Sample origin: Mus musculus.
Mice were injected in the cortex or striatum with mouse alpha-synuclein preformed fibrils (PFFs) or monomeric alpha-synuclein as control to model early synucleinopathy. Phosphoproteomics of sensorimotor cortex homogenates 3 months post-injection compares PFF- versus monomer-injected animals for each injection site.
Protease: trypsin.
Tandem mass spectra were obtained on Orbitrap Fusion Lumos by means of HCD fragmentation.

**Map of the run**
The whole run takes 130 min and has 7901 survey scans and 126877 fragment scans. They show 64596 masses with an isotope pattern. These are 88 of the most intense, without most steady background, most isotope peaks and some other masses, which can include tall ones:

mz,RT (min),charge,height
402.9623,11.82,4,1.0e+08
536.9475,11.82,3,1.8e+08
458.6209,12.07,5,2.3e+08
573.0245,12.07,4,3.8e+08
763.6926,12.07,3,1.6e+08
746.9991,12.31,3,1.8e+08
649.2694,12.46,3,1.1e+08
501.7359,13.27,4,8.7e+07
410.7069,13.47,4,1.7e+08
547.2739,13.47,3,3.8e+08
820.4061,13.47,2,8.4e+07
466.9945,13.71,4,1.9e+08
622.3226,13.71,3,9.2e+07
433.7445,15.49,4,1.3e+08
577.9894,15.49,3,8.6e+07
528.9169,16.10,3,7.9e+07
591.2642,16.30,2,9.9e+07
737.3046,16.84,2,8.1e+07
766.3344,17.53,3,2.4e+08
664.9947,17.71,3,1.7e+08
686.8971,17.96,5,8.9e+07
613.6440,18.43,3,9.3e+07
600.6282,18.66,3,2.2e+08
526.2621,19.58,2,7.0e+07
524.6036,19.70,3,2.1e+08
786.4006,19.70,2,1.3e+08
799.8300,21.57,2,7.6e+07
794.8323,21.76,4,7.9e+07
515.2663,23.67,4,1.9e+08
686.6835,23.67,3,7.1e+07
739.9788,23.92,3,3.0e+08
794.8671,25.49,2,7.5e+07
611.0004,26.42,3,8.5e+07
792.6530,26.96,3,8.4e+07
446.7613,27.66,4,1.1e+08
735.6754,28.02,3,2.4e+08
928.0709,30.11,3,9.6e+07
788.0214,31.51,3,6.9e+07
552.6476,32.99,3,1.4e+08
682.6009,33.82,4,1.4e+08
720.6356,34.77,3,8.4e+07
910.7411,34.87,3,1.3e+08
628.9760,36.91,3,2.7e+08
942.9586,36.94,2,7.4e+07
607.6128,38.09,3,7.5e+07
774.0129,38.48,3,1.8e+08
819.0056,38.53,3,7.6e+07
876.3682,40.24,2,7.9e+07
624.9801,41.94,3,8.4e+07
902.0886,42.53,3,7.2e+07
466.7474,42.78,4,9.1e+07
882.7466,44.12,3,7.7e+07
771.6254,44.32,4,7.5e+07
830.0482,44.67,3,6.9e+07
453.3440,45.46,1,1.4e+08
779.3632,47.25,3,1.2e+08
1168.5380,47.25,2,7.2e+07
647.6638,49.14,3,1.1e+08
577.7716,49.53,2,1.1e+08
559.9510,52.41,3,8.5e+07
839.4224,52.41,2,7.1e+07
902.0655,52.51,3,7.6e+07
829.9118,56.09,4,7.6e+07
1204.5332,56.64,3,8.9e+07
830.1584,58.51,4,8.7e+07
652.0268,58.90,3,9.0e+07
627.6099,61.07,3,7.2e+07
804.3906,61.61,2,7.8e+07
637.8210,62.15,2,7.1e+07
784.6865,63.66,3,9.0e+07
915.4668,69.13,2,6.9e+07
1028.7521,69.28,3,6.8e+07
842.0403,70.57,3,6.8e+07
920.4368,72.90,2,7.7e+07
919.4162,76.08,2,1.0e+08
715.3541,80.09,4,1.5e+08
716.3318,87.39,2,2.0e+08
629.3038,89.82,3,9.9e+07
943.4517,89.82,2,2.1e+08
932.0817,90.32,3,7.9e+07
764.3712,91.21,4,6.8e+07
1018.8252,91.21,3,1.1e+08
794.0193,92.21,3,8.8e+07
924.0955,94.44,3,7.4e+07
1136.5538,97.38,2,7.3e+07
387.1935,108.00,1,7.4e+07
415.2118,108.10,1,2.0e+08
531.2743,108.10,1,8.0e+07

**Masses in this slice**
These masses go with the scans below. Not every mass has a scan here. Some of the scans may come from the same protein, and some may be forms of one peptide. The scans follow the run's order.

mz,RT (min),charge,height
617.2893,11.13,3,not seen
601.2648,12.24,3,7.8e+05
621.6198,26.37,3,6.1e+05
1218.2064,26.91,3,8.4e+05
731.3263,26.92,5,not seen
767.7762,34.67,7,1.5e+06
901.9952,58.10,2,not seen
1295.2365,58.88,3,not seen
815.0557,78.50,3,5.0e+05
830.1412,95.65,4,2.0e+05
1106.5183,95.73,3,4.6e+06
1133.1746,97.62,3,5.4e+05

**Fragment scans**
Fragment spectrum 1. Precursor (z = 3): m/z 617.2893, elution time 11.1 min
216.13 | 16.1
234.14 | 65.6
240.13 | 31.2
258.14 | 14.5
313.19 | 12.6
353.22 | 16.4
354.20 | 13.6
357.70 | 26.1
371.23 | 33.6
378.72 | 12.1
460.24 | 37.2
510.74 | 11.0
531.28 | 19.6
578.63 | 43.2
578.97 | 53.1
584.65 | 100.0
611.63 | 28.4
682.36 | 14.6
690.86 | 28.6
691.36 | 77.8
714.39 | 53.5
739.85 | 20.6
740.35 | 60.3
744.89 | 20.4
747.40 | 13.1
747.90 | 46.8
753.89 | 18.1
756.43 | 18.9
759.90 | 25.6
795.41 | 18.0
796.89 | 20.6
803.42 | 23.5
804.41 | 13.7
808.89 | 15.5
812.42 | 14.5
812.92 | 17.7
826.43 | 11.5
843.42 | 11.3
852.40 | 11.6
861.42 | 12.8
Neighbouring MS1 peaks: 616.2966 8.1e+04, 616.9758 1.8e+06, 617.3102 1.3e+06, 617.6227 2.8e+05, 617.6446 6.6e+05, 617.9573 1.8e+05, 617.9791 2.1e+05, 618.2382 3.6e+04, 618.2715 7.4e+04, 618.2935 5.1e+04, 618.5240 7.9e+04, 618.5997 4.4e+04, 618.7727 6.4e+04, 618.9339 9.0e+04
Sequence: GSTS(ph)STRLHEPEKNAR
Chance of being right: 45%
Other candidates: GSTSS(ph)TRLHEPEKNAR [30%]; GSTSST(ph)RLHEPEKNAR [10%]; anything else [15%]
These differ only in where the modification sits.
Marked peaks, taking the likeliest candidate: 357.70 [y6^2+], 714.39 [y6], 753.89 [y13-H3PO4^2+], 804.41 [y14-H3PO4^2+], 843.42 [y7]

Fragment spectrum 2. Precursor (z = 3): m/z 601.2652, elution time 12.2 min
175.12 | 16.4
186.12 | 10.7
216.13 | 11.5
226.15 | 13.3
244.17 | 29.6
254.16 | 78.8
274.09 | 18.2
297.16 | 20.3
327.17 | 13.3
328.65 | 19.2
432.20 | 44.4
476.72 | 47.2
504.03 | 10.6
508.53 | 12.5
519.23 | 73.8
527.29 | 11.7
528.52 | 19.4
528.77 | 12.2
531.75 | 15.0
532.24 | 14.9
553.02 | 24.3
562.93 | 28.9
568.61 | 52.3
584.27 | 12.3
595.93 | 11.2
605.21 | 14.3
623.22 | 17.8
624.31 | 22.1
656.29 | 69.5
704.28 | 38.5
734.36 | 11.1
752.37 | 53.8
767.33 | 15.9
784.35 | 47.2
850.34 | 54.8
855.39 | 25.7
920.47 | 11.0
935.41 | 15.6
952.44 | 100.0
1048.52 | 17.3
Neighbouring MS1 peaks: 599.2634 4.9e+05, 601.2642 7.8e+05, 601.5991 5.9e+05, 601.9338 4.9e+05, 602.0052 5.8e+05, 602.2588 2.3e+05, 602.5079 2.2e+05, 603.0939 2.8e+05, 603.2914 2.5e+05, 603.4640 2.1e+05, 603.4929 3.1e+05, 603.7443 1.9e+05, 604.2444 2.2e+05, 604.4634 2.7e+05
Sequence: RPS(ph)DSVQPAQHSPC(cam)R
Chance of being right: 95%
Marked peaks: 175.12 [y1], 254.16 [b2], 297.16 [QPA internal], 328.65 [y5^2+], 432.20 [y3], 476.72 [y8^2+], 519.23 [y4], 531.75 [y9-H2O^2+], 532.24 [y9-NH3^2+], 568.61 [precursor-H3PO4^3+], 605.21 [b5-H2O], 623.22 [b5], 624.31 [b6-H3PO4], 656.29 [y5], 704.28 [b6-H2O], 752.37 [b7-H3PO4], 767.33 [y6-NH3], 784.35 [y6], 850.34 [b7], 855.39 [y7], 920.47 [b9-H3PO4], 935.41 [y8-NH3], 952.44 [y8], 1048.52 [b10-H3PO4]

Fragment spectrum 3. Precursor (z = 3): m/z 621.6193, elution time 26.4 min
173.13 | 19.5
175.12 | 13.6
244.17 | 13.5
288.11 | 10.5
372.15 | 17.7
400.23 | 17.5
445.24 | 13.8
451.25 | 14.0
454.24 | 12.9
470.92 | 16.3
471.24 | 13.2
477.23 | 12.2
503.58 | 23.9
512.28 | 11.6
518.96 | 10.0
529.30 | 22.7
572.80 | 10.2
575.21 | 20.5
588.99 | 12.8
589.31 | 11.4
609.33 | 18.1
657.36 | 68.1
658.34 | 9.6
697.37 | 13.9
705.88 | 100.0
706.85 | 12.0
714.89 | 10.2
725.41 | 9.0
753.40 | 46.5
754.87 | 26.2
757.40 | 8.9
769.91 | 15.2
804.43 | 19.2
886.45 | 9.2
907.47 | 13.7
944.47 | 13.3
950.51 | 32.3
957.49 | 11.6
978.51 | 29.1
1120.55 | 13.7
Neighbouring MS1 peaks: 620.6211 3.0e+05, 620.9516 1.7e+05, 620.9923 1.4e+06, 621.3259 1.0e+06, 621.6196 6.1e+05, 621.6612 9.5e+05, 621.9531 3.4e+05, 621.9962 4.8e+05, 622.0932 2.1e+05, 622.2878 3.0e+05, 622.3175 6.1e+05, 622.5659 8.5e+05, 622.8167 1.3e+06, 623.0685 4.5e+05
Sequence: RGS(ph)GHPAYAEVEPVGEK
Chance of being right: 90%
Marked peaks: 288.11 [b5^2+], 372.15 [b7^2+], 477.23 [b5-H3PO4], 529.30 [y5], 575.21 [b5], 658.34 [y6], 757.40 [y7], 886.45 [y8], 957.49 [y9], 1120.55 [y10]

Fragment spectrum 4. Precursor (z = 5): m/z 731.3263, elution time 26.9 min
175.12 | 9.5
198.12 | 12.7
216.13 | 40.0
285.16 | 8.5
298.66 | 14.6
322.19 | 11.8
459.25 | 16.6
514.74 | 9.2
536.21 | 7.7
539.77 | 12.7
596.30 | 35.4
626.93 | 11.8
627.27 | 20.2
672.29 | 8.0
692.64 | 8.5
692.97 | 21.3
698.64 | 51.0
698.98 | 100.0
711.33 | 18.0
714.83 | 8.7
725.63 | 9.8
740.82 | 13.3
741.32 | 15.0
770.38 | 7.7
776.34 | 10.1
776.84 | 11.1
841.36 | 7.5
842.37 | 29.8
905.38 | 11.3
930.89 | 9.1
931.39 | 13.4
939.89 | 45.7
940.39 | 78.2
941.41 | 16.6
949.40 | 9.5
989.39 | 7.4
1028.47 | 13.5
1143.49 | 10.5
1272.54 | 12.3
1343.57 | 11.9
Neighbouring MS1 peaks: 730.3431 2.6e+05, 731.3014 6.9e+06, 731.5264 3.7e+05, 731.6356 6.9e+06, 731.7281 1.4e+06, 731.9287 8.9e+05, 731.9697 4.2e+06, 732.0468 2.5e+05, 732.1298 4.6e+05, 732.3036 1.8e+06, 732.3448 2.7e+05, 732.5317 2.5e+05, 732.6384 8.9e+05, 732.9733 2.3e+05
Sequence: RDSDM(ox)ASHIQQPGGHGNPGPAPS(ph)PSPGPGPGPGASER
Chance of being right: 25%
Other candidates: RDSDM(ox)ASHIQQPGGHGNPGPAPSPS(ph)PGPGPGPGASER [20%]; RDSDM(ox)AS(ph)HIQQPGGHGNPGPAPSPSPGPGPGPGASER [5%]; anything else [50%]
These differ only in where the modification sits.
Marked peaks, taking the likeliest candidate: 175.12 [y1], 539.77 [y12^2+], 770.38 [y8], 1028.47 [b20^2+]

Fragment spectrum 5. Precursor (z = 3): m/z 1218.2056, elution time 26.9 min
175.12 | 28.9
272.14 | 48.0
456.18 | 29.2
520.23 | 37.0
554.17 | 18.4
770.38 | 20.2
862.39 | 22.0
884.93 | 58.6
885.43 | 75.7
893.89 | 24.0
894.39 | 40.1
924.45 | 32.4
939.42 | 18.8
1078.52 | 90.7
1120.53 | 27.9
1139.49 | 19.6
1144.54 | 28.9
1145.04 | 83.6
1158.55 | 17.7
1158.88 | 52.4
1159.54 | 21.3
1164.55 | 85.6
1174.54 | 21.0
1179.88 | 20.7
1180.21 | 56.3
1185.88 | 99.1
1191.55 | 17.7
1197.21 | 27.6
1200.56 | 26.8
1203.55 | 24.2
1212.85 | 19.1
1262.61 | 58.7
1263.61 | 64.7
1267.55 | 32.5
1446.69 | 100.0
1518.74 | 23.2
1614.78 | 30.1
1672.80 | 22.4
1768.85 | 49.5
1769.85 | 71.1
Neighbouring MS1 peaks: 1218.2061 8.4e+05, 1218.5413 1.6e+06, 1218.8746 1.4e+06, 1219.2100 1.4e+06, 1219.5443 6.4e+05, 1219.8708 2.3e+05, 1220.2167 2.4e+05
Sequence: RDS(ph)DM(ox)ASHIQQPGGHGNPGPAPSPSPGPGPGPGASER
Chance of being right: 75%
Other candidates: RDSDM(ox)AS(ph)HIQQPGGHGNPGPAPSPSPGPGPGPGASER [15%]
These differ only in where the modification sits.
Marked peaks, taking the likeliest candidate: 175.12 [y1], 272.14 [b2], 456.18 [b4-H3PO4], 520.23 [PGGHGN internal], 554.17 [b4], 770.38 [y8], 884.93 [y20^2+], 885.43 [y20^2+ isotope], 893.89 [b17-H3PO4^2+], 894.39 [b17-H3PO4^2+ isotope], 924.45 [y10], 1078.52 [y12], 1139.49 [b10-H3PO4], 1144.54 [y26^2+], 1262.61 [y14], 1263.61 [y14 isotope], 1267.55 [b11-H3PO4], 1446.69 [y16], 1614.78 [y18], 1768.85 [y20], 1769.85 [y20 isotope]

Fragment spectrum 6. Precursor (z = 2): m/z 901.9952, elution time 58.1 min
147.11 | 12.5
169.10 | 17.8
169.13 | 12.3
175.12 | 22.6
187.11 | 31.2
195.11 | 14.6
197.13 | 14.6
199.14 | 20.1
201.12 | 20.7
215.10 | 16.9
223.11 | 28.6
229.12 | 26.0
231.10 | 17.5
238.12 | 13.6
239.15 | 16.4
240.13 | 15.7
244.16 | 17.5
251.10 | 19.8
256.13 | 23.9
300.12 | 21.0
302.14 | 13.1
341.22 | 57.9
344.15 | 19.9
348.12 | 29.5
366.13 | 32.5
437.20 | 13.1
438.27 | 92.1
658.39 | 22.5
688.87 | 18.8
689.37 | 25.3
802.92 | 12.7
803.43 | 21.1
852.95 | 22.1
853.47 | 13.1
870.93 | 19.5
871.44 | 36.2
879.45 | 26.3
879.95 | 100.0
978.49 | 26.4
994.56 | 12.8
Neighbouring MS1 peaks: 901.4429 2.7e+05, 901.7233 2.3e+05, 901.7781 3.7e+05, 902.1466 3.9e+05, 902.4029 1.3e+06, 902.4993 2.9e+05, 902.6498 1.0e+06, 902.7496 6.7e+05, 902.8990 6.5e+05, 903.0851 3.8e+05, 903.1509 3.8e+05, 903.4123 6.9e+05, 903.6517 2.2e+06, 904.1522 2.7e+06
Sequence: VVITQS(ph)PGKYVLPPPK
Chance of being right: 60%
Other candidates: VVITQSPGKY(ph)VLPPPK [15%]; VVIT(ph)QSPGKYVLPPPK [10%]
These differ only in where the modification sits.
Marked peaks, taking the likeliest candidate: 147.11 [y1], 199.14 [b2], 244.16 [y2], 341.22 [y3], 438.27 [y4], 658.39 [PGKYVL internal], 802.92 [y14^2+], 803.43 [y14^2+ isotope]

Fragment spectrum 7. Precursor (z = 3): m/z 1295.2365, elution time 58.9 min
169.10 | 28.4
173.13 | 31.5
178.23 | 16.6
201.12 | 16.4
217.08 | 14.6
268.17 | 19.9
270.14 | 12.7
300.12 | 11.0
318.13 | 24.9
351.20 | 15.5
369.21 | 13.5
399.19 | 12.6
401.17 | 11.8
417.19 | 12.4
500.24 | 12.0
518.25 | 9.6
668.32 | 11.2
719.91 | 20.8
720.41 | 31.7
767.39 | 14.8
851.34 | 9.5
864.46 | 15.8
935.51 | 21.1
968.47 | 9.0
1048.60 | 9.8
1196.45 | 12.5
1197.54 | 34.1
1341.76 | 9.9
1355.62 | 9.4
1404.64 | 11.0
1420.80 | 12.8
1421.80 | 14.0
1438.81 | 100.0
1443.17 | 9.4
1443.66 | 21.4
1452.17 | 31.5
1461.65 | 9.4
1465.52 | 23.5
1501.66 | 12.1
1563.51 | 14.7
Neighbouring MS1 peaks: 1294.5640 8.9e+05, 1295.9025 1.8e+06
Sequence: TVSETPAVPPVS(ph)EDEDDDDDAT(ph)PPPVIAPRPEHTK
Chance of being right: 25%
Other candidates: TVSET(ph)PAVPPVSEDEDDDDDAT(ph)PPPVIAPRPEHTK [10%]; TVS(ph)ETPAVPPVSEDEDDDDDAT(ph)PPPVIAPRPEHTK [10%]; TVSET(ph)PAVPPVS(ph)EDEDDDDDATPPPVIAPRPEHTK [5%]; anything else [50%]
These differ only in where the modification sits.
Marked peaks, taking the likeliest candidate: 169.10 [PA internal], 173.13 [a2], 201.12 [b2], 217.08 [SE internal], 268.17 [PAV internal], 270.14 [b3-H2O], 300.12 [SET-H2O internal], 318.13 [SET internal], 369.21 [TPAV internal], 399.19 [b4-H2O], 417.19 [b4], 500.24 [b5-H2O], 518.25 [b5], 668.32 [b7-H2O], 719.91 [y13^2+], 720.41 [y13^2+ isotope], 767.39 [b8-H2O], 864.46 [y7], 935.51 [y8], 1048.60 [y9], 1341.76 [y12], 1420.80 [y13-H2O], 1421.80 [y13-NH3], 1438.81 [y13]

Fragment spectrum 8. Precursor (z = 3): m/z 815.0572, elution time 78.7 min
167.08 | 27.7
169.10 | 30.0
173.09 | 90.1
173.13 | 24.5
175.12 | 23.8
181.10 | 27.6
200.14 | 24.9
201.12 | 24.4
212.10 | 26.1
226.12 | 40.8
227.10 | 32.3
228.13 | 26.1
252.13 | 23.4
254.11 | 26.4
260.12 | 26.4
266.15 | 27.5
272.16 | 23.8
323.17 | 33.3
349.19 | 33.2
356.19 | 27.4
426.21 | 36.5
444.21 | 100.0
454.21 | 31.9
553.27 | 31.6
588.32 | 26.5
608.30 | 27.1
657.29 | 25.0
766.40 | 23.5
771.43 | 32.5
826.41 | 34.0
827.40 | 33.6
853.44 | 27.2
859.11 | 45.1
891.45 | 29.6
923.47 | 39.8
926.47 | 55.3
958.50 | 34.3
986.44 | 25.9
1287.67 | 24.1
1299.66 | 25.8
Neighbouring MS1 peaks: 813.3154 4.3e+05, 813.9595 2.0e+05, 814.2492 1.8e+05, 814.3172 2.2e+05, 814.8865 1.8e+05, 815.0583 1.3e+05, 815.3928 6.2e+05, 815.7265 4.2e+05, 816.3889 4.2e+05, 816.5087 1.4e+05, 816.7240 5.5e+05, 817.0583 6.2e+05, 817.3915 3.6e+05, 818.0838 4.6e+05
Sequence: EVGWVQQVPNTTT(ph)PPATLPSSGP
Chance of being right: 55%
Other candidates: EVGWVQQVPNT(ph)TTPPATLPSSGP [20%]; EVGWVQQVPNTT(ph)TPPATLPSSGP [15%]
These differ only in where the modification sits.
Marked peaks, taking the likeliest candidate: 173.09 [y2], 201.12 [a2], 260.12 [y3], 266.15 [PPA internal], 356.19 [VQQ internal], 444.21 [y5], 454.21 [b4-H2O], 553.27 [b5-H2O], 827.40 [b7], 923.47 [y10], 926.47 [b8]

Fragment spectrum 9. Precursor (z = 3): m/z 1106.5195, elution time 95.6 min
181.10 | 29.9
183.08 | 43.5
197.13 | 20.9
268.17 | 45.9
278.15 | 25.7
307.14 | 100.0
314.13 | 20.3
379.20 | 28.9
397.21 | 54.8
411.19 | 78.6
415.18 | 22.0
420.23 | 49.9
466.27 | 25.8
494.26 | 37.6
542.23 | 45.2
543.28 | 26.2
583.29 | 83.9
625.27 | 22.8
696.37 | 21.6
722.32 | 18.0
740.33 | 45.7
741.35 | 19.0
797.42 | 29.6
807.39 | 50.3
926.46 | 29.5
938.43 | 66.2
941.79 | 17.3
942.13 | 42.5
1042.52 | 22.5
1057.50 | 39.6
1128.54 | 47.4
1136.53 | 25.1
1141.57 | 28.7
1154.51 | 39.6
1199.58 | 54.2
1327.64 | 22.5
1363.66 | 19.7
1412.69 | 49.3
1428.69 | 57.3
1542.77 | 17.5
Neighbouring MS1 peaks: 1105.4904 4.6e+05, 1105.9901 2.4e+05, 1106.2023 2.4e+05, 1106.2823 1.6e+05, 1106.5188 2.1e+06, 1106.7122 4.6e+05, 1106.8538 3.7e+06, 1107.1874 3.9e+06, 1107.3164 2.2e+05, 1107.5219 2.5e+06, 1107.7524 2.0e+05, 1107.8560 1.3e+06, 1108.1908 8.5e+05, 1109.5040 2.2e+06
Sequence: (ac)-SALT(ph)PPTDMPTPTTDKITQAAMETIYLC(cam)K
Chance of being right: 85%
Other candidates: (ac)-S(ph)ALTPPTDMPTPTTDKITQAAMETIYLC(cam)K [15%]
These differ only in where the modification sits.
Marked peaks, taking the likeliest candidate: 183.08 [b2-H2O], 307.14 [y2], 314.13 [PTD internal], 397.21 [b4-H3PO4], 411.19 [PPTD internal], 415.18 [PTTD internal], 420.23 [y3], 494.26 [b5-H3PO4], 542.23 [PPTDM internal], 543.28 [PTTDK internal], 583.29 [y4], 696.37 [y5], 797.42 [y6], 807.39 [b8-H3PO4], 926.46 [y7], 938.43 [b9-H3PO4], 1042.52 [y18^2+], 1057.50 [y8], 1128.54 [y9], 1136.53 [b11-H3PO4], 1141.57 [y20^2+], 1199.58 [y10], 1327.64 [y11], 1363.66 [y24^2+], 1428.69 [y12]

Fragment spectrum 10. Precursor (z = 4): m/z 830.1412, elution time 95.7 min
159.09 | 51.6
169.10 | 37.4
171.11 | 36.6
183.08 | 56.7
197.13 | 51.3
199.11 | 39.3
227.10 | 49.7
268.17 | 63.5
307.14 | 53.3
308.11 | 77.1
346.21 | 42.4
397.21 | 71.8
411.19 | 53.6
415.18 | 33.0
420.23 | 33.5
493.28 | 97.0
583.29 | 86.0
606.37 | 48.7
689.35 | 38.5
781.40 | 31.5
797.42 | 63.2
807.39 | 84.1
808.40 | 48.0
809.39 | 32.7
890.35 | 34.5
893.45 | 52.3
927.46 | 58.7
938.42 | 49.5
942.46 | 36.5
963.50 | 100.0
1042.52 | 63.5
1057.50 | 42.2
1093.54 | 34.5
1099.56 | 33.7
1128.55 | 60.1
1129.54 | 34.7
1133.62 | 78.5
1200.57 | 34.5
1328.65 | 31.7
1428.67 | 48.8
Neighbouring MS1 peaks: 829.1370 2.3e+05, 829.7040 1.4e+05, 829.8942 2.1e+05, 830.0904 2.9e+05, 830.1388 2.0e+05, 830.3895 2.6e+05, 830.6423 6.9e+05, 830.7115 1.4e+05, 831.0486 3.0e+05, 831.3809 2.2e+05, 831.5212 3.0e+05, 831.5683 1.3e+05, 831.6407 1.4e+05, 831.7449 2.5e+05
Same neutral mass as scan 9, in a different charge state and at about the same time. The peaks in common include scan 9's y2, y3, y4, y6, y8, y9, y12 and y18^2+.
Sequence: (ac)-SALT(ph)PPTDMPTPTTDKITQAAMETIYLC(cam)K
Chance of being right: 70%
Other candidates: (ac)-S(ph)ALTPPTDMPTPTTDKITQAAMETIYLC(cam)K [15%]; anything else [15%]
These differ only in where the modification sits.
Marked peaks, taking the likeliest candidate: 183.08 [b2-H2O], 307.14 [y2], 397.21 [b4-H3PO4], 411.19 [PPTD internal], 415.18 [PTTD internal], 420.23 [y3], 583.29 [y4], 797.42 [y6], 807.39 [b8-H3PO4], 938.42 [b9-H3PO4], 1042.52 [y18^2+], 1057.50 [y8], 1128.55 [y9], 1428.67 [y12]

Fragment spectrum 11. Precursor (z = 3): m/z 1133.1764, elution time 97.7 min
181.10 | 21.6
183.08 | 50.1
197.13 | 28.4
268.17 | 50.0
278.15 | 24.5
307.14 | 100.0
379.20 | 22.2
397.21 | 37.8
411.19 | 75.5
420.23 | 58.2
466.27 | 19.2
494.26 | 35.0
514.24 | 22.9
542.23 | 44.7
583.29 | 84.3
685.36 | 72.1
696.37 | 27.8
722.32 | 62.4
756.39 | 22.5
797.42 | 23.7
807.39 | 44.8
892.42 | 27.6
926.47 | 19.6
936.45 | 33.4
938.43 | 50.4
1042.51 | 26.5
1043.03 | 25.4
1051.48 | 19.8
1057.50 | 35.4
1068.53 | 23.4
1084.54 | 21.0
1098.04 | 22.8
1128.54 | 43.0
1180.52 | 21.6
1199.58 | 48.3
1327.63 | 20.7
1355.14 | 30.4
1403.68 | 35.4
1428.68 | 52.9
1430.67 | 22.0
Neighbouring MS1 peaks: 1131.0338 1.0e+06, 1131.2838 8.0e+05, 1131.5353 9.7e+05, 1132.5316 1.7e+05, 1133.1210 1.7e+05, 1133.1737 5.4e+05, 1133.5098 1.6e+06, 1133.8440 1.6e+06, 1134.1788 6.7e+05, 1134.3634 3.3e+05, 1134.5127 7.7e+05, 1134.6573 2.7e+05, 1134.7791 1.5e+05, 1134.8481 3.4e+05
Against scan 9, the neutral mass is about 79.97 Da heavier. The peaks in common include that scan's y6, y7, y8, y9, y10, y11, y12 and y18^2+.
Sequence: (ac)-SALT(ph)PPTDMPT(ph)PTTDKITQAAMETIYLC(cam)K
Chance of being right: 80%
Other candidates: (ac)-S(ph)ALTPPTDMPT(ph)PTTDKITQAAMETIYLC(cam)K [10%]
These differ only in where the modification sits.
Marked peaks, taking the likeliest candidate: 183.08 [b2-H2O], 307.14 [y2], 397.21 [b4-H3PO4], 411.19 [PPTD internal], 420.23 [y3], 494.26 [b5-H3PO4], 542.23 [PPTDM internal], 583.29 [y4], 696.37 [y5], 797.42 [y6], 807.39 [b8-H3PO4], 926.47 [y7], 938.43 [b9-H3PO4], 1042.51 [y18^2+], 1057.50 [y8], 1128.54 [y9], 1199.58 [y10], 1327.63 [y11], 1428.68 [y12]

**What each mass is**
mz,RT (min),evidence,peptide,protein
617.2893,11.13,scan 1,GSTS(ph)STRLHEPEKNAR (site uncertain),Sirpa
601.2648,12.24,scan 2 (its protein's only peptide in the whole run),RPS(ph)DSVQPAQHSPC(cam)R,Rtkn (rests on one peptide)
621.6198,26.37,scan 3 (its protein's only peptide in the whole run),RGS(ph)GHPAYAEVEPVGEK,Plxdc2 (rests on one peptide)
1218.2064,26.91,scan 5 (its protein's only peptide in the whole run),RDS(ph)DM(ox)ASHIQQPGGHGNPGPAPSPSPGPGPGPGASER (site uncertain),Slc7a10 (rests on one peptide)
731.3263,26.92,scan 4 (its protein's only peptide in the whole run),RDSDM(ox)ASHIQQPGGHGNPGPAPS(ph)PSPGPGPGPGASER (only a guess),"Slc7a10, if the peptide is right (rests on one peptide)"
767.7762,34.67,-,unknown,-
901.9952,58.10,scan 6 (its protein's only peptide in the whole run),VVITQS(ph)PGKYVLPPPK (site uncertain),Tmem185a (rests on one peptide)
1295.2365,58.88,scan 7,TVSETPAVPPVS(ph)EDEDDDDDAT(ph)PPPVIAPRPEHTK (only a guess),"a variant or close relative of Pak1, if the peptide is right"
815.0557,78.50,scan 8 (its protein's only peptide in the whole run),EVGWVQQVPNTTT(ph)PPATLPSSGP (site uncertain),Cygb (rests on one peptide)
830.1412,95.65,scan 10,(ac)-SALT(ph)PPTDMPTPTTDKITQAAMETIYLC(cam)K (site uncertain),Rufy3
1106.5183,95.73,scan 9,(ac)-SALT(ph)PPTDMPTPTTDKITQAAMETIYLC(cam)K (site uncertain),Rufy3
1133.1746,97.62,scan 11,(ac)-SALT(ph)PPTDMPT(ph)PTTDKITQAAMETIYLC(cam)K (site uncertain),Rufy3